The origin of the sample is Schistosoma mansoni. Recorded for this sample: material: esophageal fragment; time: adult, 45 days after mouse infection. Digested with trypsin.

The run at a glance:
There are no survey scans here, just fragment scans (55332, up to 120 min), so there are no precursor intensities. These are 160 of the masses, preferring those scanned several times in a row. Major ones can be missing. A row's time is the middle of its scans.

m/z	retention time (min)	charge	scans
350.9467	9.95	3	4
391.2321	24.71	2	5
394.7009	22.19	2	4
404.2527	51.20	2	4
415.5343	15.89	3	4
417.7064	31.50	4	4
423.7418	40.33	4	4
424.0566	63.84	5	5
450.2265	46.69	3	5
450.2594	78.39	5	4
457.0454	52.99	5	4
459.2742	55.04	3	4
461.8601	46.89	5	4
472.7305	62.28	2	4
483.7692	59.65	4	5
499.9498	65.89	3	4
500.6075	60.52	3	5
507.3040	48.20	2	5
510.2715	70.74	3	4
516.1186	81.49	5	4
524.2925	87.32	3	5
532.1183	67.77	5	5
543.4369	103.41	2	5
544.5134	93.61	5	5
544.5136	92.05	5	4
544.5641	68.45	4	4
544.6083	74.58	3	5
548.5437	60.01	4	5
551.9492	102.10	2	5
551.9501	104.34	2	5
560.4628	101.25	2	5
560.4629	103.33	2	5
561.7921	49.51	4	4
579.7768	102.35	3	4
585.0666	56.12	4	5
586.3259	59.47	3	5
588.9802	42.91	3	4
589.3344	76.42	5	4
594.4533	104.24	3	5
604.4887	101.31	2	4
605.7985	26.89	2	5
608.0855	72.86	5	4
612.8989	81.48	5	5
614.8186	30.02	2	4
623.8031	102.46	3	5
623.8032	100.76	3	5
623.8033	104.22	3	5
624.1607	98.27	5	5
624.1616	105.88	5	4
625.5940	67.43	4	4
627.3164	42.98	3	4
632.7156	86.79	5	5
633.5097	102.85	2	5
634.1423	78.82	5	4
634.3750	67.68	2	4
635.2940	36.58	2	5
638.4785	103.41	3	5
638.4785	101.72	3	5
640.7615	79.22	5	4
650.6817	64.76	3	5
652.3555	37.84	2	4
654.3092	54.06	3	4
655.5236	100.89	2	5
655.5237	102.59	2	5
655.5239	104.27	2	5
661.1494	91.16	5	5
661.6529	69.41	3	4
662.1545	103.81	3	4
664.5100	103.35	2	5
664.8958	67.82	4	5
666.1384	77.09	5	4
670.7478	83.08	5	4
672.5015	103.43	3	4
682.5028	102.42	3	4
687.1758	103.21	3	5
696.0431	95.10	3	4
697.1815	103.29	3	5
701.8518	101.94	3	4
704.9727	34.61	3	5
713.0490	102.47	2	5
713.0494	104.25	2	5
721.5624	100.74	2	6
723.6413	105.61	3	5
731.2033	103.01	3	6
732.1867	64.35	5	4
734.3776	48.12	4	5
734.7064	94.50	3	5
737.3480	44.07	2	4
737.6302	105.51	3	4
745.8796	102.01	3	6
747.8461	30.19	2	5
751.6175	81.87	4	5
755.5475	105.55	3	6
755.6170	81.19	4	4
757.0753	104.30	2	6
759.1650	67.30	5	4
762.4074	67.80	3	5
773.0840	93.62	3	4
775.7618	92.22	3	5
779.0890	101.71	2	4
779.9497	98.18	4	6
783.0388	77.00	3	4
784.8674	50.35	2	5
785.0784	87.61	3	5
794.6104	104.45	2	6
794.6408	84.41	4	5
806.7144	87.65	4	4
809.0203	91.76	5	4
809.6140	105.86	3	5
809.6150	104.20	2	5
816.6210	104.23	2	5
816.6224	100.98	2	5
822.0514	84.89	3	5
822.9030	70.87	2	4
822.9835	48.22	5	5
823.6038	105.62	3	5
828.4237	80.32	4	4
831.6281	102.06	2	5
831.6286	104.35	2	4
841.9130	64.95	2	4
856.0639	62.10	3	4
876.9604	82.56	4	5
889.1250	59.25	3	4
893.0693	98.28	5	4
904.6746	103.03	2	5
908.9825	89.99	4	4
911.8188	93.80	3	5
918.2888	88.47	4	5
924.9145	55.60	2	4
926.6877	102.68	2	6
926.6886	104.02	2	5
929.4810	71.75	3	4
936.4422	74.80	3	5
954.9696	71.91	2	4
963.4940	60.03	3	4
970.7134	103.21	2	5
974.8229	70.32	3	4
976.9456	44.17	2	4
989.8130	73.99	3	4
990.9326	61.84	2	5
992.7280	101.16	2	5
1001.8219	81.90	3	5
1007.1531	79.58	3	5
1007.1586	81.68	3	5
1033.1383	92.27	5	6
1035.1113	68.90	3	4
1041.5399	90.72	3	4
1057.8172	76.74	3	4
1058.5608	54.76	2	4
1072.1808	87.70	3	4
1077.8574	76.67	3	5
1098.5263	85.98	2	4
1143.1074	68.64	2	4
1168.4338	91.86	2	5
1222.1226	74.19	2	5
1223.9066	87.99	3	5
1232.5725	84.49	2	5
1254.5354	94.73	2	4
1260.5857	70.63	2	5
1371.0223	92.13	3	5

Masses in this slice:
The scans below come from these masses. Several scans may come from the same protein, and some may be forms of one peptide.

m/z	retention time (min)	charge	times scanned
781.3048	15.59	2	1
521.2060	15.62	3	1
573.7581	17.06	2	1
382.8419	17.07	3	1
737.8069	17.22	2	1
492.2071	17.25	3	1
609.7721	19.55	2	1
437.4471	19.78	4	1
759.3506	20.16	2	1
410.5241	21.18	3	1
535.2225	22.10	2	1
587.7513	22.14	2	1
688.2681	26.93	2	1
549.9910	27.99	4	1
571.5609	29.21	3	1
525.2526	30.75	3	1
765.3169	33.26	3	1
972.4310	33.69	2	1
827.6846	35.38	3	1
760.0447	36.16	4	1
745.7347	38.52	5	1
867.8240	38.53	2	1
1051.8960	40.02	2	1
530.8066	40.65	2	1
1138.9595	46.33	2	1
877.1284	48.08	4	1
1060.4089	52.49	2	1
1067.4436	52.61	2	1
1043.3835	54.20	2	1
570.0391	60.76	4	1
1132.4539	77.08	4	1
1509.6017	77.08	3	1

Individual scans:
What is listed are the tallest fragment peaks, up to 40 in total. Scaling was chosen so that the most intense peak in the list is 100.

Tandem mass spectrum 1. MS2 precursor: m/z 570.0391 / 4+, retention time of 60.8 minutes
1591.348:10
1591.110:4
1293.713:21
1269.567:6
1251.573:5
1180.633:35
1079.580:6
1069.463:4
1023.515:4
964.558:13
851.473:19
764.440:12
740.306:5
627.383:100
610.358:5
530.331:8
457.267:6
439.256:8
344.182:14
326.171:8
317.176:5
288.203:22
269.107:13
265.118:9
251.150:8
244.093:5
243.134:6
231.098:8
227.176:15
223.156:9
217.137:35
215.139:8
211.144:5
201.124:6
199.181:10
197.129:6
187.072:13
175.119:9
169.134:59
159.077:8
ID: IMGEGEVMHITDISHPLELR
Conf.: 0.99
From: Egf-like domain protein (A0A5K4ESR8)
Ions assigned: {"y1+": 175.119, "y2+": 288.203, "y4+": 530.331, "y5+": 627.383, "y6+": 764.440, "y7+": 851.473, "y8+": 964.558, "y9+": 1079.580, "y10+": 1180.633, "y11+": 1293.713, "y5-NH3+": 610.358, "a2+": 217.137, "int. GE-CO": 159.077, "int. GE": 187.072, "int. IT-H2O": 197.129, "int. IS": 201.124, "int. PL": 211.144, "int. IT": 215.139, "int. HI-CO": 223.156, "int. LE": 243.134, "int. GEG": 244.093, "int. HI": 251.150, "int. MH": 269.107}

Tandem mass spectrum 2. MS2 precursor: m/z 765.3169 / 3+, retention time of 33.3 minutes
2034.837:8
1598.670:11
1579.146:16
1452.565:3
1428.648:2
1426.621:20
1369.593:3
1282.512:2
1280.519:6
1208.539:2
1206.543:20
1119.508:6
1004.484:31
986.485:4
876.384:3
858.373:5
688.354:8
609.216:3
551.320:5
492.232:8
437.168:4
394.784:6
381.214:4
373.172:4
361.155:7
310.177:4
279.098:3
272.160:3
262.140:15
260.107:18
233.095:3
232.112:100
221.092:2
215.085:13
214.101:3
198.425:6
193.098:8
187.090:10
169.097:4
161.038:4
ID: C[Carbamidomethyl]VTGYDGDGYSDC[Carbamidomethyl]RPVTEDK
Conf.: 0.99
From: Egf-like domain protein (A0A5K4ESR8)
Ions assigned: {"y2+": 262.140, "y4+": 492.232, "y6+": 688.354, "y8+": 1004.484, "y9+": 1119.508, "y10+": 1206.543, "y11+": 1369.593, "y12+": 1426.621, "y14+": 1598.670, "y18+": 2034.837, "b2+": 260.107, "b3+": 361.155, "y3-H2O+": 373.172, "y3-H2O++": 187.090, "y8-H2O+": 986.485, "a2+": 232.112, "int. GY-CO": 193.098, "int. GY": 221.092, "int. YD": 279.098, "int. TGYD": 437.168}

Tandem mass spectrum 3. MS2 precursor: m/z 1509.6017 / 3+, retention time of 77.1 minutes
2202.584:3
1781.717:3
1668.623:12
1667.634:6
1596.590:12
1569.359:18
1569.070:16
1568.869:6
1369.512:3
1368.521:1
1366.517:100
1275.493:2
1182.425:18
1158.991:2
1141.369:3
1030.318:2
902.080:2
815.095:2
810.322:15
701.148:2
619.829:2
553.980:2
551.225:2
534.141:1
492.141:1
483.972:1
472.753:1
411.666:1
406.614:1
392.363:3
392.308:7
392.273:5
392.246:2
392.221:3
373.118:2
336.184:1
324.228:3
ID: GYC[Carbamidomethyl]SEDC[Carbamidomethyl]SAPDGSC[Carbamidomethyl]NLFC[Carbamidomethyl]VDEPLLLATEPSPC[Carbamidomethyl]DC[Carbamidomethyl]VTC[Carbamidomethyl]DR
Conf.: 0.60
Alternative assignments: anything else (0.40)
From: Egf-like domain protein (A0A5K4ESR8), if the peptide is right
Ions assigned: {"y4+": 551.225, "y6+": 810.322, "y9+": 1182.425, "y11+": 1366.517, "y13+": 1596.590, "y14+": 1667.634, "b9+": 1030.318, "int. PLL": 324.228, "int. PC[Carbamidomethyl]D": 373.118, "y14+ iso1": 1668.623}

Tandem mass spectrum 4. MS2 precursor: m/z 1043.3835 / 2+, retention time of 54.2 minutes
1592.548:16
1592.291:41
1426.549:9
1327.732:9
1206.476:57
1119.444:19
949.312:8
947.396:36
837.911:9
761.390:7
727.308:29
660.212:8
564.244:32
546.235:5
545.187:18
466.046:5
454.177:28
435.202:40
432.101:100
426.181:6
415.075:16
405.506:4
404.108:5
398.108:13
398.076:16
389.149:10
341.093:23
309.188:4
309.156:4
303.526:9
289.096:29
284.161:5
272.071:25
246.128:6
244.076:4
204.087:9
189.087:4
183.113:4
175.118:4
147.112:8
ID: C[Carbamidomethyl]Q[Ammonia-loss]C[Carbamidomethyl]LDGYSGDGYYEC[Carbamidomethyl]QK
Conf.: 0.75
Alternative assignments: anything else (0.25)
From: Egf-like domain protein (A0A5K4ESR8), if the peptide is right
Ions assigned: {"y1+": 147.112, "y3+": 435.202, "y4+": 564.244, "y5+": 727.308, "y7+": 947.396, "y9+": 1119.444, "y10+": 1206.476, "y12+": 1426.549, "b2+": 272.071, "b3+": 432.101, "b4+": 545.187, "b5+": 660.212, "y4-H2O+": 546.235, "b3-NH3+": 415.075, "b8-H2O+": 949.312, "a2+": 244.076, "a3+": 404.108, "int. C[Carbamidomethyl]Q": 289.096, "int. C[Carbamidomethyl]LD": 389.149}

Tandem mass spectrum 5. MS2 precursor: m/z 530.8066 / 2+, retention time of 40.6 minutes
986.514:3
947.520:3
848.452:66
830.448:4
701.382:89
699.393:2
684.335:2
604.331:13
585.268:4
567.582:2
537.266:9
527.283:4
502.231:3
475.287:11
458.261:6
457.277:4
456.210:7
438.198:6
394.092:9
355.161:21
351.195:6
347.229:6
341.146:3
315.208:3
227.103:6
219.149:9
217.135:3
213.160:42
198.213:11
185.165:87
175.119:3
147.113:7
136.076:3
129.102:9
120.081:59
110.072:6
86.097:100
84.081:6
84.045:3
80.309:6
ID: IVFPEQTVK
Conf.: 0.99
From: Egf-like domain protein (A0A5K4ESR8)
Ions assigned: {"y1+": 147.113, "y3+": 347.229, "y4+": 475.287, "y5+": 604.331, "y6+": 701.382, "y6++": 351.195, "y7+": 848.452, "y8+": 947.520, "b2+": 213.160, "b4+": 457.277, "y1-H2O+": 129.102, "y4-NH3+": 458.261, "y7-H2O+": 830.448, "a2+": 185.165, "int. PE": 227.103, "int. PEQ": 355.161, "int. PEQT": 456.210, "int. FPEQ": 502.231, "immonium E-H2O": 84.045, "immonium K-NH3": 84.081, "immonium L/I": 86.097, "immonium F": 120.081}

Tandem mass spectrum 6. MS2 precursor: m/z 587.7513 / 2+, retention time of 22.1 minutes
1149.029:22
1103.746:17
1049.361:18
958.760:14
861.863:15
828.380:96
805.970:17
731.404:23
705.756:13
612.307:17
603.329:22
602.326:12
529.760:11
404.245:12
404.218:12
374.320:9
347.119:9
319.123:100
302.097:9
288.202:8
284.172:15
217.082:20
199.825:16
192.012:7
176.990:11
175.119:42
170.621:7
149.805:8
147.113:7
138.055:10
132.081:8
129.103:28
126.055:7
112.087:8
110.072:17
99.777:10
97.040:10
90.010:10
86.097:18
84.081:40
ID: C[Carbamidomethyl]WSEVNDHK
Conf.: 0.65
Alternative assignments: anything else (0.35)
From: Egf-like domain protein (A0A5K4ESR8), if the peptide is right
Ions assigned: {"y1+": 147.113, "y2+": 284.172, "y5+": 612.307, "y7+": 828.380, "b2+": 347.119, "y1-H2O+": 129.103, "a2+": 319.123, "immonium K-NH3": 84.081, "immonium H": 110.072}

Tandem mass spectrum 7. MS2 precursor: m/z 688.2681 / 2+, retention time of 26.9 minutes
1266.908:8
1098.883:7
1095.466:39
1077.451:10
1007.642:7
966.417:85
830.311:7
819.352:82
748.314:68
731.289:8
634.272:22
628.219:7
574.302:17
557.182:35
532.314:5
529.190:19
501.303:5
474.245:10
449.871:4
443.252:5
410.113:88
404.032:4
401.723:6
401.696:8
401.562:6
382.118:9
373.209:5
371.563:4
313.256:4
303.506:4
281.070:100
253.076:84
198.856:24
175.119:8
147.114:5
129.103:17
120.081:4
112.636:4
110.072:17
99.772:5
ID: C[Pyro-carbamidomethyl]HEFANC[Carbamidomethyl]QNGR
Conf.: 0.75
Alternative assignments: anything else (0.25)
From: Egf-like domain protein (A0A5K4ESR8), if the peptide is right
Ions assigned: {"y1+": 175.119, "y4+": 474.245, "y5+": 634.272, "y6+": 748.314, "y7+": 819.352, "y8+": 966.417, "y9+": 1095.466, "b2+": 281.070, "b3+": 410.113, "b4+": 557.182, "b5+": 628.219, "y6-NH3+": 731.289, "y9-H2O+": 1077.451, "a2+": 253.076, "a3+": 382.118, "a4+": 529.190, "immonium H": 110.072, "immonium F": 120.081}

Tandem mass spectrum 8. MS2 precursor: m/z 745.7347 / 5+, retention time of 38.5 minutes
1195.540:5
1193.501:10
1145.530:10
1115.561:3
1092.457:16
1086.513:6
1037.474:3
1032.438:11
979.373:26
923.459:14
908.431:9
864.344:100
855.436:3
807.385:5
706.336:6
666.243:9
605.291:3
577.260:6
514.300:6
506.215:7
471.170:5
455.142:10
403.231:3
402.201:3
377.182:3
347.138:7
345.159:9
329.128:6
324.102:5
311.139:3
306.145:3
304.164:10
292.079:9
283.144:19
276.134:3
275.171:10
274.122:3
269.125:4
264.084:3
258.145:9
ID: AGFTGDGVSVC[Carbamidomethyl]KPESVGREDATSSHTIDPTC[Carbamidomethyl]GGGC[Carbamidomethyl]R
Conf.: 0.60
Alternative assignments: anything else (0.40)
From: Egf-like domain protein (A0A5K4ESR8), if the peptide is right
Ions assigned: {"y5+": 506.215, "y6+": 666.243, "y8+": 864.344, "y9+": 979.373, "y10+": 1092.457, "y11+": 1193.501, "b3+": 276.134, "b4+": 377.182, "b23-H2O++": 1145.530, "int. GFT": 306.145, "int. SVC[Carbamidomethyl]-H2O": 329.128, "int. SVC[Carbamidomethyl]": 347.138}

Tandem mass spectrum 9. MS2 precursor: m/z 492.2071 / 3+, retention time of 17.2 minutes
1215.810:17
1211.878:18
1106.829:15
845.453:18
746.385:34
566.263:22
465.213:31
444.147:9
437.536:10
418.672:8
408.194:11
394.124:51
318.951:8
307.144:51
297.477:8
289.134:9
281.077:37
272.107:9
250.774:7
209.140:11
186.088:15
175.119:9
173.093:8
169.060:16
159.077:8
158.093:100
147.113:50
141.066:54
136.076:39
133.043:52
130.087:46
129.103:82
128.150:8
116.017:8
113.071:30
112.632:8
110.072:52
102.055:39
ID: NAEC[Carbamidomethyl]DRYTGTC[Carbamidomethyl]K
Conf.: 0.99
From: Egf-like domain protein (A0A5K4ESR8)
Ions assigned: {"y1+": 147.113, "y2+": 307.144, "y3+": 408.194, "y4+": 465.213, "y5+": 566.263, "b2+": 186.088, "y1-H2O+": 129.103, "y1-NH3+": 130.087, "y2-H2O+": 289.134, "b2-NH3+": 169.060, "a2+": 158.093, "immonium E": 102.055, "immonium C(cam)": 133.043, "immonium Y": 136.076}

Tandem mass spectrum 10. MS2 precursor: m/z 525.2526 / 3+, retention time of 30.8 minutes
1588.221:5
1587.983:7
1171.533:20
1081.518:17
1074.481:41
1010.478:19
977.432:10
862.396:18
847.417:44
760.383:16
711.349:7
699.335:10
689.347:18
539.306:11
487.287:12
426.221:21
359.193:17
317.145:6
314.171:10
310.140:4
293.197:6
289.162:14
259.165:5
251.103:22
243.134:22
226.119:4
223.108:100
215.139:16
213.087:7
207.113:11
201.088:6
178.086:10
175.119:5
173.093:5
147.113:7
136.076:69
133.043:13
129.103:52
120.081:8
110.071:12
ID: SYIEAYSASDKPDK
Conf.: 0.99
From: Egf-like domain protein (A0A5K4ESR8)
Ions assigned: {"y1+": 147.113, "y3+": 359.193, "y4+": 487.287, "y6+": 689.347, "y7+": 760.383, "y8+": 847.417, "y9+": 1010.478, "y10+": 1081.518, "b2+": 251.103, "y1-H2O+": 129.103, "a2+": 223.108, "int. EA-CO": 173.093, "int. EA": 201.088, "int. PD": 213.087, "int. IE-CO": 215.139, "int. IE": 243.134, "int. IEA": 314.171, "immonium Y": 136.076}

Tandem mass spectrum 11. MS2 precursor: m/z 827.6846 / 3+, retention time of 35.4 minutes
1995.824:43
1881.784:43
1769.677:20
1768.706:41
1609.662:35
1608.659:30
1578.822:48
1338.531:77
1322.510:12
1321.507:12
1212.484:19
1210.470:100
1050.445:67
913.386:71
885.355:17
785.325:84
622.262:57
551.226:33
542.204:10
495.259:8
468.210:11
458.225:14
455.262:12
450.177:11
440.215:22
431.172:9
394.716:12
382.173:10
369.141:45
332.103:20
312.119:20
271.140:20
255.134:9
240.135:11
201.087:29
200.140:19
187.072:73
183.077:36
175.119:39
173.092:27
ID: EAEGVNLC[Carbamidomethyl]GNVQC[Carbamidomethyl]HQYATC[Carbamidomethyl]DR
Conf.: 0.99
From: Egf-like domain protein (A0A5K4ESR8)
Ions assigned: {"y1+": 175.119, "y3+": 450.177, "y4+": 551.226, "y5+": 622.262, "y6+": 785.325, "y7+": 913.386, "y8+": 1050.445, "y9+": 1210.470, "y10+": 1338.531, "y13+": 1608.659, "y14+": 1768.706, "y15+": 1881.784, "y16+": 1995.824, "b2+": 201.087, "y10-NH3+": 1321.507, "b2-H2O+": 183.077, "b3-H2O+": 312.119, "b4-H2O+": 369.141, "b5-H2O+": 468.210, "a2+": 173.092, "int. EG": 187.072, "int. GVN": 271.140, "int. C[Carbamidomethyl]GN": 332.103, "int. C[Carbamidomethyl]GNV": 431.172, "y10-NH3+ iso1": 1322.510, "y13+ iso1": 1609.662}

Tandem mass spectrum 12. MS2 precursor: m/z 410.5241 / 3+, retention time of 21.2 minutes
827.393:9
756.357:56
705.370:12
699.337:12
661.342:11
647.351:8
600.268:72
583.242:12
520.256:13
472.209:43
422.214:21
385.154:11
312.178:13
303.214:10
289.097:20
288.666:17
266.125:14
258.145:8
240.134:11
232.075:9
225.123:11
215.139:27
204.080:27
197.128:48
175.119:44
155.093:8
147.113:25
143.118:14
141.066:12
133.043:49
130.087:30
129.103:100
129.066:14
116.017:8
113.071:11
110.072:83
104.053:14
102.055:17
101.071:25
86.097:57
ID: ELC[Carbamidomethyl]AGVQC[Carbamidomethyl]HR
Conf.: 0.99
From: Egf-like domain protein (A0A5K4ESR8)
Ions assigned: {"y1+": 175.119, "y2+": 312.178, "y3+": 472.209, "y4+": 600.268, "y5+": 699.337, "y6+": 756.357, "y7+": 827.393, "y4-NH3+": 583.242, "b2-H2O+": 225.123, "b3-H2O+": 385.154, "a1+": 102.055, "a2+": 215.139, "int. AG": 129.066, "int. C[Carbamidomethyl]A-CO": 204.080, "int. C[Carbamidomethyl]A": 232.075, "int. QC[Carbamidomethyl]": 289.097, "immonium L/I": 86.097, "immonium Q": 101.071, "immonium H": 110.072, "immonium C(cam)": 133.043}

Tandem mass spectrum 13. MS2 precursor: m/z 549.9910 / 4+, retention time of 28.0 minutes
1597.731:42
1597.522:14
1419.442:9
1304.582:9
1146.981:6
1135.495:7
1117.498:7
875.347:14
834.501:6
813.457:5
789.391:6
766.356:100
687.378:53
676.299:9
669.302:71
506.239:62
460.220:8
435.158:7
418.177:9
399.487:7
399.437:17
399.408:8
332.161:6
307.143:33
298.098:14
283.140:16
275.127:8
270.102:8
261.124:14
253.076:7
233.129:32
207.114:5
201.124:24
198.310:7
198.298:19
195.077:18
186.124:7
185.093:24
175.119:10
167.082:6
ID: ETDLC[Carbamidomethyl]HHIQC[Carbamidomethyl]HPYAQC[Carbamidomethyl]K
Conf.: 0.90
From: Egf-like domain protein (A0A5K4ESR8)
Ions assigned: {"y2+": 307.143, "y4+": 506.239, "y5+": 669.302, "y6+": 766.356, "y10+": 1304.582, "y3-NH3+": 418.177, "b7-H2O+": 875.347, "int. PY-CO": 233.129, "int. PY": 261.124, "int. C[Carbamidomethyl]H-CO": 270.102, "int. HH": 275.127, "int. C[Carbamidomethyl]H": 298.098, "int. PYA": 332.161, "int. C[Carbamidomethyl]HH": 435.158, "int. PYAQ": 460.220}

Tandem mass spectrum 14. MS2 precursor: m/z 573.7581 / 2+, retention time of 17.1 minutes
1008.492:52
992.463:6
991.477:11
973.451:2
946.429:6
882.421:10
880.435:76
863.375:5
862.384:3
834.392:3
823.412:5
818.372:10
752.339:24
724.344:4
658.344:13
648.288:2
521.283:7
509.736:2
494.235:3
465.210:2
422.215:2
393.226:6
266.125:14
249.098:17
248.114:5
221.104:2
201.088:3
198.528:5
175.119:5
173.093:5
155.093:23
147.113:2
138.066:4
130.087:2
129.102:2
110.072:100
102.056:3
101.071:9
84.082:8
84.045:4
ID: AEQC[Carbamidomethyl]HQFAR
Conf.: 0.99
From: Egf-like domain protein (A0A5K4ESR8)
Ions assigned: {"y1+": 175.119, "y3+": 393.226, "y4+": 521.283, "y5+": 658.344, "y6+": 818.372, "y7+": 946.429, "b2+": 201.088, "y7-NH3++": 465.210, "a2+": 173.093, "immonium E-H2O": 84.045, "immonium Q": 101.071, "immonium E": 102.056, "immonium H": 110.072}

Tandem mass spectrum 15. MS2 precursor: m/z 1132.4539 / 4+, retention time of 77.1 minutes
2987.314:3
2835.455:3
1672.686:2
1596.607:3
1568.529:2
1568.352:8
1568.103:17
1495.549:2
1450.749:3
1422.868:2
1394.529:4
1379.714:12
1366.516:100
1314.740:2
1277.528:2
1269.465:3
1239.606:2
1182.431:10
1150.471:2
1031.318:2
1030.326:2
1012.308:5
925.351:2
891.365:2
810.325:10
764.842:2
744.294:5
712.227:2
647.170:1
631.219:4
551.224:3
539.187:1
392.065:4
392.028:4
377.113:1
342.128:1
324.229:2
ID: GYC[Carbamidomethyl]SEDC[Carbamidomethyl]SAPDGSC[Carbamidomethyl]NLFC[Carbamidomethyl]VDEPLLLATEPSPC[Carbamidomethyl]DC[Carbamidomethyl]VTC[Carbamidomethyl]DR
Conf.: 0.90
From: Egf-like domain protein (A0A5K4ESR8)
Ions assigned: {"y4+": 551.224, "y6+": 810.325, "y7+": 925.351, "y9+": 1182.431, "y10+": 1269.465, "y11+": 1366.516, "y12+": 1495.549, "y13+": 1596.607, "b6+": 712.227, "b9+": 1030.326, "b9-H2O+": 1012.308, "int. PLL": 324.229, "int. DEP": 342.128, "int. C[Carbamidomethyl]SE": 377.113}

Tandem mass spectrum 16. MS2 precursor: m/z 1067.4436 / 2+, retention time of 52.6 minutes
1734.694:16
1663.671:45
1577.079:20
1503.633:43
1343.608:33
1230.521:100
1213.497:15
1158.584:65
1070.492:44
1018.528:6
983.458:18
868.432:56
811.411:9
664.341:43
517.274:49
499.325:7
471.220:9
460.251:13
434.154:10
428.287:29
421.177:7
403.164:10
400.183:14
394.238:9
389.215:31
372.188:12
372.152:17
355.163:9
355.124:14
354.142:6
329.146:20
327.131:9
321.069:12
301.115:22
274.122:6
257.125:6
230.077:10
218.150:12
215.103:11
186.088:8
ID: VDNAAC[Carbamidomethyl]C[Carbamidomethyl]IC[Carbamidomethyl]SDGFFGAGNAK
Conf.: 0.99
From: Egf-like domain protein (A0A5K4ESR8)
Ions assigned: {"y2+": 218.150, "y4+": 389.215, "y5+": 460.251, "y6+": 517.274, "y7+": 664.341, "y8+": 811.411, "y9+": 868.432, "y10+": 983.458, "y11+": 1070.492, "y12+": 1230.521, "y13+": 1343.608, "y14+": 1503.633, "y15+": 1663.671, "y16+": 1734.694, "b2+": 215.103, "b3+": 329.146, "b4+": 400.183, "b5+": 471.220, "y4-NH3+": 372.188, "y12-NH3+": 1213.497, "int. NA": 186.088, "int. DN": 230.077, "int. NAA": 257.125, "int. C[Carbamidomethyl]I": 274.122, "int. DNA": 301.115, "int. C[Carbamidomethyl]C[Carbamidomethyl]": 321.069, "int. DNAA": 372.152, "int. C[Carbamidomethyl]C[Carbamidomethyl]I": 434.154}

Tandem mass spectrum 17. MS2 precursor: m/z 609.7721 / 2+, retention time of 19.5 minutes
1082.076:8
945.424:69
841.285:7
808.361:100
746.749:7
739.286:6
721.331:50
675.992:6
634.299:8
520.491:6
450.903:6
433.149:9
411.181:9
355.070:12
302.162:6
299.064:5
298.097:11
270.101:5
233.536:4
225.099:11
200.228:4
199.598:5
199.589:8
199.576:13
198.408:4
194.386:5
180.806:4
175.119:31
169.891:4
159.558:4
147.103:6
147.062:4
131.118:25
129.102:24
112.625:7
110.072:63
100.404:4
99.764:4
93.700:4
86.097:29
ID: LC[Carbamidomethyl]HSSAIC[Carbamidomethyl]DR
Conf.: 0.99
From: Egf-like domain protein (A0A5K4ESR8)
Ions assigned: {"y1+": 175.119, "y5+": 634.299, "y6+": 721.331, "y7+": 808.361, "y8+": 945.424, "b3+": 411.181, "y3-NH3+": 433.149, "int. HS": 225.099, "int. C[Carbamidomethyl]H-CO": 270.101, "int. C[Carbamidomethyl]H": 298.097, "immonium L/I": 86.097, "immonium H": 110.072}

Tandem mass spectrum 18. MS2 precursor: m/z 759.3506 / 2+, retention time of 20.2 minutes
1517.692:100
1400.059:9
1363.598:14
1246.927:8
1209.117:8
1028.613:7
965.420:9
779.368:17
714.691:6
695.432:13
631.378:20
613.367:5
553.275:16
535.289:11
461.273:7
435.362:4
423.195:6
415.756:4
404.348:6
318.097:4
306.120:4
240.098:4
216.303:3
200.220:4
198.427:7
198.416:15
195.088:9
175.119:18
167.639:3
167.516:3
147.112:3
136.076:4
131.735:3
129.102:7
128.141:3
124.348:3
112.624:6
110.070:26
ID: HGEVC[Carbamidomethyl]RPEGASYR
Conf.: 0.90
From: Egf-like domain protein (A0A5K4ESR8)
Ions assigned: {"y1+": 175.119, "y5+": 553.275, "y7+": 779.368, "b2+": 195.088, "b4+": 423.195, "b8+": 965.420, "y12-NH3+": 1363.598, "b3-H2O+": 306.120, "precursor+": 1517.692, "immonium H": 110.070, "immonium Y": 136.076}

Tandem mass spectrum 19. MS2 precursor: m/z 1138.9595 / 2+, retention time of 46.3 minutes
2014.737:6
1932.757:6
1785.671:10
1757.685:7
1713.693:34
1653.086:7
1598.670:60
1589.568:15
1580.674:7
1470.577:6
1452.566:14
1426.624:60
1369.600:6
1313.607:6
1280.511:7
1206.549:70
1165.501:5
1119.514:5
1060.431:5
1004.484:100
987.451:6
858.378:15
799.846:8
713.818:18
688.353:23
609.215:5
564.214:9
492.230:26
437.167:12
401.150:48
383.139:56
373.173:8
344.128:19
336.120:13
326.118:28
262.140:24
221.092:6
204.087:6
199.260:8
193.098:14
Compared with scan 2, this peptide measures about 17.02 Da lighter. Recurring here: scan 2's y4+, y6+, y8+, y9+, y10+, y11+, y12+ and y14+. Shifted by that mass: scan 2's b3+ to 344.128.
ID: C[Pyro-carbamidomethyl]VTGYDGDGYSDC[Carbamidomethyl]RPVTEDK
Conf.: 0.70
Alternative assignments: anything else (0.30)
From: Egf-like domain protein (A0A5K4ESR8), if the peptide is right
Ions assigned: {"y2+": 262.140, "y4+": 492.230, "y6+": 688.353, "y8+": 1004.484, "y9+": 1119.514, "y10+": 1206.549, "y11+": 1369.600, "y12+": 1426.624, "y12++": 713.818, "y14+": 1598.670, "y14++": 799.846, "y15+": 1713.693, "b3+": 344.128, "b4+": 401.150, "b5+": 564.214, "b14+": 1589.568, "b16+": 1785.671, "y3-H2O+": 373.173, "y8-NH3+": 987.451, "y14-H2O+": 1580.674, "b3-H2O+": 326.118, "b4-H2O+": 383.139, "a16+": 1757.685, "int. GY-CO": 193.098, "int. GY": 221.092, "int. GYD": 336.120, "int. TGYD": 437.167}

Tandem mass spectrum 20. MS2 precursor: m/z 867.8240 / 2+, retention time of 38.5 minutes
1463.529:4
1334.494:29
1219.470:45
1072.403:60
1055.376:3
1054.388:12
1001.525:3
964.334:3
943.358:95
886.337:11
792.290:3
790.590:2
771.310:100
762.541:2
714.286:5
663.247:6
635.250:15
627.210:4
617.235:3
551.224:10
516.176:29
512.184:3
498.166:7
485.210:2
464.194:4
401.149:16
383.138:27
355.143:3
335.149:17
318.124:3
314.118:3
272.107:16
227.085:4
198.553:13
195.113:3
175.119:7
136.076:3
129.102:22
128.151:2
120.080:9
ID: C[Pyro-carbamidomethyl]KEDFEGDGYSEC[Carbamidomethyl]R
Conf.: 0.75
Alternative assignments: anything else (0.25)
From: Egf-like domain protein (A0A5K4ESR8), if the peptide is right
Ions assigned: {"y1+": 175.119, "y2+": 335.149, "y3+": 464.194, "y4+": 551.224, "y5+": 714.286, "y6+": 771.310, "y7+": 886.337, "y8+": 943.358, "y9+": 1072.403, "y10+": 1219.470, "y11+": 1334.494, "y12+": 1463.529, "b2+": 272.107, "b3+": 401.149, "b4+": 516.176, "b5+": 663.247, "b6+": 792.290, "b8+": 964.334, "y2-NH3+": 318.124, "y9-H2O+": 1054.388, "y9-NH3+": 1055.376, "b3-H2O+": 383.138, "b4-H2O+": 498.166, "a5+": 635.250, "immonium F": 120.080, "immonium Y": 136.076}

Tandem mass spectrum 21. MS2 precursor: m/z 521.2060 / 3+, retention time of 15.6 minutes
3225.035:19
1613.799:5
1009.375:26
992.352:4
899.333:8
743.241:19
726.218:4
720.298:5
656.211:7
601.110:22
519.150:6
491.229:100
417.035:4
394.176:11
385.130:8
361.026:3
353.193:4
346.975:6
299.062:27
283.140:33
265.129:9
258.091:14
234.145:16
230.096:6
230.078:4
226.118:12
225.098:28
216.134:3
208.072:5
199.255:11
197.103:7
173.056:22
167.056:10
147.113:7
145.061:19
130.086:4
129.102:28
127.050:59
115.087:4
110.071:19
ID: GDGVSHC[Carbamidomethyl]ENDPC[Carbamidomethyl]SK
Conf.: 0.99
From: Egf-like domain protein (A0A5K4ESR8)
Ions assigned: {"y1+": 147.113, "y2+": 234.145, "y3+": 394.176, "y4+": 491.229, "y6+": 720.298, "y8+": 1009.375, "b2+": 173.056, "b3+": 230.078, "y1-H2O+": 129.102, "y1-NH3+": 130.086, "y2-H2O+": 216.134, "y8-NH3+": 992.352, "a2+": 145.061, "int. SH-CO": 197.103, "int. SH": 225.098, "int. PC[Carbamidomethyl]-CO": 230.096, "int. PC[Carbamidomethyl]": 258.091, "int. SHC[Carbamidomethyl]": 385.130, "int. C[Carbamidomethyl]END": 519.150, "immonium H": 110.071}

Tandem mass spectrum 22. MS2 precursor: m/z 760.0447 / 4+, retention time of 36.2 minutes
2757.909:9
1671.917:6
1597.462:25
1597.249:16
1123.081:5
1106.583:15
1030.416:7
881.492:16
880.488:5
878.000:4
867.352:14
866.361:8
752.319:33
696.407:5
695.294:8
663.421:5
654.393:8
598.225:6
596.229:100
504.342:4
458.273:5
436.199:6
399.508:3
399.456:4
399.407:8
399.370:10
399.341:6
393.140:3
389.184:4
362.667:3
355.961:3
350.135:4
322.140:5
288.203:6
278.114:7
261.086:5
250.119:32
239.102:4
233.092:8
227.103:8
ID: NYDPC[Carbamidomethyl]SHVQC[Carbamidomethyl]HYDATC[Carbamidomethyl]YNGVC[Carbamidomethyl]TC[Carbamidomethyl]R
Conf.: 0.90
From: Egf-like domain protein (A0A5K4ESR8)
Ions assigned: {"y3+": 436.199, "y4+": 596.229, "y5+": 695.294, "y6+": 752.319, "y7+": 866.361, "b2+": 278.114, "b3+": 393.140, "b2-NH3+": 261.086, "a2+": 250.119, "int. YDA": 350.135}

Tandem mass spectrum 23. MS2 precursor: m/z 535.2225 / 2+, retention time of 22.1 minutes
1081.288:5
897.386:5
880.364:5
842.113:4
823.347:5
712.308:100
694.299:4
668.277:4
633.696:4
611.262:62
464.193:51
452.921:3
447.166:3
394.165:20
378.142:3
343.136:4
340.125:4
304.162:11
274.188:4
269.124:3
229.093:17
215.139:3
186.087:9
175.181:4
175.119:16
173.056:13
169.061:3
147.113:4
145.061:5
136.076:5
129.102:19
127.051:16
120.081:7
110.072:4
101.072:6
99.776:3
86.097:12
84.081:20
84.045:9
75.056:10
ID: GDGQTFC[Carbamidomethyl]ER
Conf.: 0.99
From: Egf-like domain protein (A0A5K4ESR8)
Ions assigned: {"y1+": 175.119, "y2+": 304.162, "y3+": 464.193, "y4+": 611.262, "y5+": 712.308, "y7+": 897.386, "b2+": 173.056, "y3-NH3+": 447.166, "y5-H2O+": 694.299, "y6-NH3+": 823.347, "y7-NH3+": 880.364, "b4-H2O+": 340.125, "a2+": 145.061, "int. GQ": 186.087, "immonium E-H2O": 84.045, "immonium Q": 101.072, "immonium F": 120.081}

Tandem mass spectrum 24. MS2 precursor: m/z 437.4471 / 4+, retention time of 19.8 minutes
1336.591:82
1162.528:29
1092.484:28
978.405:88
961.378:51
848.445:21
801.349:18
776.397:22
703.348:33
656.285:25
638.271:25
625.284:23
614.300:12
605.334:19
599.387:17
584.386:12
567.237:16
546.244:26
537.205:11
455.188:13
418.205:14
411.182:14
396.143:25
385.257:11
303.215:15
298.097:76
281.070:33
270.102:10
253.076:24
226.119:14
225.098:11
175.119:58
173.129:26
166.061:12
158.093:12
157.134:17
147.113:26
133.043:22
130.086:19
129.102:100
Compared with scan 17, this peptide measures about 528.23 Da heavier. Shared peaks include scan 17's b3+ and y1+. Moved by the same mass: scan 17's y5+ to 1162.528 (y9+ here), y7+ to 1336.591 (y11+ here).
ID: LC[Carbamidomethyl]HSSAIC[Carbamidomethyl]DRENER
Conf.: 0.99
From: Egf-like domain protein (A0A5K4ESR8)
Ions assigned: {"y1+": 175.119, "y3+": 418.205, "y5+": 703.348, "y7+": 978.405, "y8++": 546.244, "y9+": 1162.528, "y10++": 625.284, "y11+": 1336.591, "b3+": 411.182, "b6+": 656.285, "y1-NH3+": 158.093, "y6-NH3+": 801.349, "y7-NH3+": 961.378, "b5-H2O+": 567.237, "b6-H2O+": 638.271, "int. HS": 225.098, "int. C[Carbamidomethyl]H-CO": 270.102, "int. C[Carbamidomethyl]H": 298.097, "immonium C(cam)": 133.043}

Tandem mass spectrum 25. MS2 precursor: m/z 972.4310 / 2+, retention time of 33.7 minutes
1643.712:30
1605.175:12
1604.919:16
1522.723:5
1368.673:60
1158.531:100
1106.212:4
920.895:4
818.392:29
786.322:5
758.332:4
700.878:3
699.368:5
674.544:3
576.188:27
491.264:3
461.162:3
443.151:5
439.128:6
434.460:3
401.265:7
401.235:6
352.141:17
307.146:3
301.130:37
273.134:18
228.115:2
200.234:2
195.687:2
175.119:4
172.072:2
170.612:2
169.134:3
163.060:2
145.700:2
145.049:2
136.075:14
ID: HYC[Carbamidomethyl]DPIPQDQC[Carbamidomethyl]QNIR
Conf.: 0.90
From: Egf-like domain protein (A0A5K4ESR8)
Ions assigned: {"y1+": 175.119, "y6+": 818.392, "y9+": 1158.531, "y11+": 1368.673, "y13+": 1643.712, "b2+": 301.130, "b3+": 461.162, "b4+": 576.188, "b6+": 786.322, "b3-H2O+": 443.151, "a2+": 273.134, "a6+": 758.332, "int. YC[Carbamidomethyl]D": 439.128, "immonium Y": 136.075}

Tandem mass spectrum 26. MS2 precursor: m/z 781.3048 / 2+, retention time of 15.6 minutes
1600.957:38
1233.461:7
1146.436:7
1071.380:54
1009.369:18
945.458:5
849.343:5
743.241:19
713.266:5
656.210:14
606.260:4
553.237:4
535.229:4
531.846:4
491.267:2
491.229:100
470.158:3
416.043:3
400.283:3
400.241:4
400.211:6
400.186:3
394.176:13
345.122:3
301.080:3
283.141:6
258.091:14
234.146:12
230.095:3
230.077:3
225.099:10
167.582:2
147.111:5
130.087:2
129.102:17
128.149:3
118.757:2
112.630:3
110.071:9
The same neutral mass as scan 21, at another charge and at about the same time. The peaks in common include that scan's b3+, y1+, y2+, y3+, y4+ and y8+.
ID: GDGVSHC[Carbamidomethyl]ENDPC[Carbamidomethyl]SK
Conf.: 0.99
From: Egf-like domain protein (A0A5K4ESR8)
Ions assigned: {"y1+": 147.111, "y2+": 234.146, "y3+": 394.176, "y4+": 491.229, "y5+": 606.260, "y7+": 849.343, "y8+": 1009.369, "y9+": 1146.436, "y10+": 1233.461, "b3+": 230.077, "b6+": 553.237, "b7+": 713.266, "b10+": 1071.380, "y1-H2O+": 129.102, "y1-NH3+": 130.087, "b6-H2O+": 535.229, "int. SH": 225.099, "int. PC[Carbamidomethyl]-CO": 230.095, "int. PC[Carbamidomethyl]": 258.091, "int. PC[Carbamidomethyl]S": 345.122, "immonium H": 110.071}

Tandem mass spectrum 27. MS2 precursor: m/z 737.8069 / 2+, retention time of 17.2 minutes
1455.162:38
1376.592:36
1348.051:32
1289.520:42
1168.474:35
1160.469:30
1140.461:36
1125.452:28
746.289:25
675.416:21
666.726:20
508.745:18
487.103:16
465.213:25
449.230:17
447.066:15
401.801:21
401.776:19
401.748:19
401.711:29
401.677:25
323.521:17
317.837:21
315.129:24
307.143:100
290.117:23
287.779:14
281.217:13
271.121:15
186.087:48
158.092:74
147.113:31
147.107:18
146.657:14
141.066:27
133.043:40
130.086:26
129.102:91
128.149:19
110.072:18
Same neutral mass as scan 9, in a different charge state and at about the same time. Recurring here: scan 9's b2+, y1+, y2+ and y4+.
ID: NAEC[Carbamidomethyl]DRYTGTC[Carbamidomethyl]K
Conf.: 0.99
From: Egf-like domain protein (A0A5K4ESR8)
Ions assigned: {"y1+": 147.113, "y2+": 307.143, "y4+": 465.213, "y10+": 1289.520, "b2+": 186.087, "b3+": 315.129, "b6+": 746.289, "b10+": 1168.474, "y1-H2O+": 129.102, "y1-NH3+": 130.086, "y2-NH3+": 290.117, "a2+": 158.092, "immonium C(cam)": 133.043}

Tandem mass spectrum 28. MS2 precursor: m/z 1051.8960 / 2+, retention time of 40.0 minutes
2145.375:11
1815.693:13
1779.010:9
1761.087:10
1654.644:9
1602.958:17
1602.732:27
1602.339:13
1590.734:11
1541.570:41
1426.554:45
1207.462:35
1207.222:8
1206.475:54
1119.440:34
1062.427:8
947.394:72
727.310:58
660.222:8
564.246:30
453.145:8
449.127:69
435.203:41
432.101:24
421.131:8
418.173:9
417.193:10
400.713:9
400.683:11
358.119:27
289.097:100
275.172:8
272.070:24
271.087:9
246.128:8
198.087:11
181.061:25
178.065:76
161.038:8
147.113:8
ID: C[Carbamidomethyl]QC[Carbamidomethyl]LDGYSGDGYYEC[Carbamidomethyl]QK
Conf.: 0.99
From: Egf-like domain protein (A0A5K4ESR8)
Ions assigned: {"y1+": 147.113, "y2+": 275.172, "y3+": 435.203, "y4+": 564.246, "y5+": 727.310, "y7+": 947.394, "y8+": 1062.427, "y9+": 1119.440, "y10+": 1206.475, "y12+": 1426.554, "b2+": 289.097, "b3+": 449.127, "y3-H2O+": 417.193, "y3-NH3+": 418.173, "b2-H2O+": 271.087, "b2-NH3+": 272.070, "b3-NH3+": 432.101, "a3+": 421.131, "int. YEC[Carbamidomethyl]": 453.145}

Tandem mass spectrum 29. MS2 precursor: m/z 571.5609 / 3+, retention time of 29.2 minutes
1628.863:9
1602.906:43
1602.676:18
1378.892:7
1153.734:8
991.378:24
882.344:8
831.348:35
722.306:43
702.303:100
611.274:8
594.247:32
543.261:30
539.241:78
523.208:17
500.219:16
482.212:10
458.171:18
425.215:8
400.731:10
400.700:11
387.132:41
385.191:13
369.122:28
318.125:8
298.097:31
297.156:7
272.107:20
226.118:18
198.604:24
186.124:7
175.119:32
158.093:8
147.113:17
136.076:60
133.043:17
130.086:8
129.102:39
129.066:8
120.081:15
ID: C[Carbamidomethyl]HPQAQC[Carbamidomethyl]EYGFC[Carbamidomethyl]R
Conf.: 0.99
From: Egf-like domain protein (A0A5K4ESR8)
Ions assigned: {"y1+": 175.119, "y4+": 539.241, "y5+": 702.303, "y6+": 831.348, "y7+": 991.378, "b2+": 298.097, "b4+": 523.208, "b5+": 594.247, "b6+": 722.306, "b7+": 882.344, "y1-NH3+": 158.093, "y2-NH3+": 318.125, "a1+": 133.043, "int. PQ": 226.118, "int. PQA": 297.156, "int. PQAQ": 425.215, "immonium F": 120.081, "immonium Y": 136.076}

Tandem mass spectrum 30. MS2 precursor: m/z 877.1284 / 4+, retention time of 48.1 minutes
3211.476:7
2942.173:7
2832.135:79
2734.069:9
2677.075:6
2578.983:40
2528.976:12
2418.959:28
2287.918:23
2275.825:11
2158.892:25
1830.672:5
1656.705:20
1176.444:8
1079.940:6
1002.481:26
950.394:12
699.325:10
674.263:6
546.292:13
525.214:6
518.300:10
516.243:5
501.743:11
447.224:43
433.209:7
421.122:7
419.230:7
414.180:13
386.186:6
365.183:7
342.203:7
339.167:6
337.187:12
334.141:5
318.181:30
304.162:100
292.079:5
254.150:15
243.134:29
ID: GFIEVQPGVC[Carbamidomethyl]MEC[Carbamidomethyl]VQDNC[Carbamidomethyl]HQDAVC[Carbamidomethyl]RPDER
Conf.: 0.90
From: Egf-like domain protein (A0A5K4ESR8)
Ions assigned: {"y2+": 304.162, "y4+": 516.243, "y8+": 1002.481, "y8++": 501.743, "y13+": 1656.705, "y15++": 950.394, "y17+": 2158.892, "y17++": 1079.940, "y18+": 2287.918, "y19+": 2418.959, "y20+": 2578.983, "y23+": 2832.135, "b3+": 318.181, "b4+": 447.224, "b5+": 546.292, "y24-H2O+": 2942.173, "a4+": 419.230, "a5+": 518.300, "int. IE": 243.134, "int. PGV": 254.150, "int. C[Carbamidomethyl]M": 292.079, "int. IEV": 342.203, "int. PGVC[Carbamidomethyl]": 414.180, "int. C[Carbamidomethyl]ME": 421.122, "int. PGVC[Carbamidomethyl]ME": 674.263}

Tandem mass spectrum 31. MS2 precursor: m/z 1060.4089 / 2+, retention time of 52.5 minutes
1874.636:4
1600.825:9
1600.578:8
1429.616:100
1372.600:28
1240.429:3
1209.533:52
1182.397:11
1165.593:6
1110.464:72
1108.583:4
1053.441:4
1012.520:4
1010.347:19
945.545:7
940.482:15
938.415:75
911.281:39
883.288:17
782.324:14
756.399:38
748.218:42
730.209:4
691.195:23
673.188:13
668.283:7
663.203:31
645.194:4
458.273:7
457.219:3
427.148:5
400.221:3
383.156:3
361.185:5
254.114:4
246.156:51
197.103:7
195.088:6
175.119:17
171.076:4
ID: unassigned

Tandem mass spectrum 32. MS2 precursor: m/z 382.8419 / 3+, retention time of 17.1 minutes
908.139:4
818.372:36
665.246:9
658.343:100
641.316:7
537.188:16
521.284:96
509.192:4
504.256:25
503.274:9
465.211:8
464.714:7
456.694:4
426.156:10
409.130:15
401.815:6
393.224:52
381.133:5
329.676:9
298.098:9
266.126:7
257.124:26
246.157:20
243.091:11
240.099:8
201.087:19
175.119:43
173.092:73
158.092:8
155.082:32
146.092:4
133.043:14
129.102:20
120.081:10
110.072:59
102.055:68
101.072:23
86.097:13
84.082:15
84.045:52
Same neutral mass as scan 14, at another charge and at about the same time. Shared peaks include that scan's b2+, y1+, y3+, y4+, y5+ and y6+.
ID: AEQC[Carbamidomethyl]HQFAR
Conf.: 0.99
From: Egf-like domain protein (A0A5K4ESR8)
Ions assigned: {"y1+": 175.119, "y2+": 246.157, "y3+": 393.224, "y4+": 521.284, "y5+": 658.343, "y5++": 329.676, "y6+": 818.372, "b2+": 201.087, "y1-NH3+": 158.092, "y4-H2O+": 503.274, "y4-NH3+": 504.256, "y5-NH3+": 641.316, "y7-NH3++": 465.211, "a2+": 173.092, "int. HQ": 266.126, "int. C[Carbamidomethyl]H": 298.098, "int. QC[Carbamidomethyl]H": 426.156, "immonium E-H2O": 84.045, "immonium Q": 101.072, "immonium E": 102.055, "immonium H": 110.072, "immonium F": 120.081, "immonium C(cam)": 133.043}

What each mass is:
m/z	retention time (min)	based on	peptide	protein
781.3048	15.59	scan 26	GDGVSHC[Carbamidomethyl]ENDPC[Carbamidomethyl]SK	Egf-like domain protein (A0A5K4ESR8)
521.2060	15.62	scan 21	GDGVSHC[Carbamidomethyl]ENDPC[Carbamidomethyl]SK	Egf-like domain protein (A0A5K4ESR8)
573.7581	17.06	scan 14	AEQC[Carbamidomethyl]HQFAR	Egf-like domain protein (A0A5K4ESR8)
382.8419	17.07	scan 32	AEQC[Carbamidomethyl]HQFAR	Egf-like domain protein (A0A5K4ESR8)
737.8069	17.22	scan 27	NAEC[Carbamidomethyl]DRYTGTC[Carbamidomethyl]K	Egf-like domain protein (A0A5K4ESR8)
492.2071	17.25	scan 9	NAEC[Carbamidomethyl]DRYTGTC[Carbamidomethyl]K	Egf-like domain protein (A0A5K4ESR8)
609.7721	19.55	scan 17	LC[Carbamidomethyl]HSSAIC[Carbamidomethyl]DR	Egf-like domain protein (A0A5K4ESR8)
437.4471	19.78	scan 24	LC[Carbamidomethyl]HSSAIC[Carbamidomethyl]DRENER	Egf-like domain protein (A0A5K4ESR8)
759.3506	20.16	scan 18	HGEVC[Carbamidomethyl]RPEGASYR	Egf-like domain protein (A0A5K4ESR8)
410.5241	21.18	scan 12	ELC[Carbamidomethyl]AGVQC[Carbamidomethyl]HR	Egf-like domain protein (A0A5K4ESR8)
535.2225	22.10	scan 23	GDGQTFC[Carbamidomethyl]ER	Egf-like domain protein (A0A5K4ESR8)
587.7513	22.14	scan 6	C[Carbamidomethyl]WSEVNDHK (uncertain)	Egf-like domain protein (A0A5K4ESR8), if the peptide is right
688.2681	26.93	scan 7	C[Pyro-carbamidomethyl]HEFANC[Carbamidomethyl]QNGR (uncertain)	Egf-like domain protein (A0A5K4ESR8), if the peptide is right
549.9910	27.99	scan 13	ETDLC[Carbamidomethyl]HHIQC[Carbamidomethyl]HPYAQC[Carbamidomethyl]K	Egf-like domain protein (A0A5K4ESR8)
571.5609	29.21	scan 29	C[Carbamidomethyl]HPQAQC[Carbamidomethyl]EYGFC[Carbamidomethyl]R	Egf-like domain protein (A0A5K4ESR8)
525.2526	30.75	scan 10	SYIEAYSASDKPDK	Egf-like domain protein (A0A5K4ESR8)
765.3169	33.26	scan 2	C[Carbamidomethyl]VTGYDGDGYSDC[Carbamidomethyl]RPVTEDK	Egf-like domain protein (A0A5K4ESR8)
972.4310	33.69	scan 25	HYC[Carbamidomethyl]DPIPQDQC[Carbamidomethyl]QNIR	Egf-like domain protein (A0A5K4ESR8)
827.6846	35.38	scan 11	EAEGVNLC[Carbamidomethyl]GNVQC[Carbamidomethyl]HQYATC[Carbamidomethyl]DR	Egf-like domain protein (A0A5K4ESR8)
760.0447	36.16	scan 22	NYDPC[Carbamidomethyl]SHVQC[Carbamidomethyl]HYDATC[Carbamidomethyl]YNGVC[Carbamidomethyl]TC[Carbamidomethyl]R	Egf-like domain protein (A0A5K4ESR8)
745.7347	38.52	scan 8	AGFTGDGVSVC[Carbamidomethyl]KPESVGREDATSSHTIDPTC[Carbamidomethyl]GGGC[Carbamidomethyl]R (uncertain)	Egf-like domain protein (A0A5K4ESR8), if the peptide is right
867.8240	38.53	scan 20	C[Pyro-carbamidomethyl]KEDFEGDGYSEC[Carbamidomethyl]R (uncertain)	Egf-like domain protein (A0A5K4ESR8), if the peptide is right
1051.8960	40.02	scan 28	C[Carbamidomethyl]QC[Carbamidomethyl]LDGYSGDGYYEC[Carbamidomethyl]QK	Egf-like domain protein (A0A5K4ESR8)
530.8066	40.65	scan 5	IVFPEQTVK	Egf-like domain protein (A0A5K4ESR8)
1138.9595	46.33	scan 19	C[Pyro-carbamidomethyl]VTGYDGDGYSDC[Carbamidomethyl]RPVTEDK (uncertain)	Egf-like domain protein (A0A5K4ESR8), if the peptide is right
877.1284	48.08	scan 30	GFIEVQPGVC[Carbamidomethyl]MEC[Carbamidomethyl]VQDNC[Carbamidomethyl]HQDAVC[Carbamidomethyl]RPDER	Egf-like domain protein (A0A5K4ESR8)
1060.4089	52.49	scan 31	unknown	-
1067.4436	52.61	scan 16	VDNAAC[Carbamidomethyl]C[Carbamidomethyl]IC[Carbamidomethyl]SDGFFGAGNAK	Egf-like domain protein (A0A5K4ESR8)
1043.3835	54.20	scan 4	C[Carbamidomethyl]Q[Ammonia-loss]C[Carbamidomethyl]LDGYSGDGYYEC[Carbamidomethyl]QK (uncertain)	Egf-like domain protein (A0A5K4ESR8), if the peptide is right
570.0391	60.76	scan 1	IMGEGEVMHITDISHPLELR	Egf-like domain protein (A0A5K4ESR8)
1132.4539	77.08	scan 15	GYC[Carbamidomethyl]SEDC[Carbamidomethyl]SAPDGSC[Carbamidomethyl]NLFC[Carbamidomethyl]VDEPLLLATEPSPC[Carbamidomethyl]DC[Carbamidomethyl]VTC[Carbamidomethyl]DR	Egf-like domain protein (A0A5K4ESR8)
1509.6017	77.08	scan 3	GYC[Carbamidomethyl]SEDC[Carbamidomethyl]SAPDGSC[Carbamidomethyl]NLFC[Carbamidomethyl]VDEPLLLATEPSPC[Carbamidomethyl]DC[Carbamidomethyl]VTC[Carbamidomethyl]DR (uncertain)	Egf-like domain protein (A0A5K4ESR8), if the peptide is right

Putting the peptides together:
- Scans 1, 2, 5, 9, 10, 11, 12, 13, 14, 15, 16, 17, 18, 21, 22, 23, 24, 25, 26, 27, 28, 29, 30 and 32: 21 peptides of Egf-like domain protein (A0A5K4ESR8). These scans cover residues 505-524, 676-689, 703-711, 764-815, 873-886, 977-1000, 1015-1031, 1197-1211, 1262-1278, 1282-1291, 1354-1374, 1379-1398, 1480-1492, 1515-1523, 1578-1606, 1655-1666, 1685-1698, 1707-1715 and 1727-1746 of its 2155 residues. Scans 3, 4, 6, 7, 8, 19 and 20 may belong here too.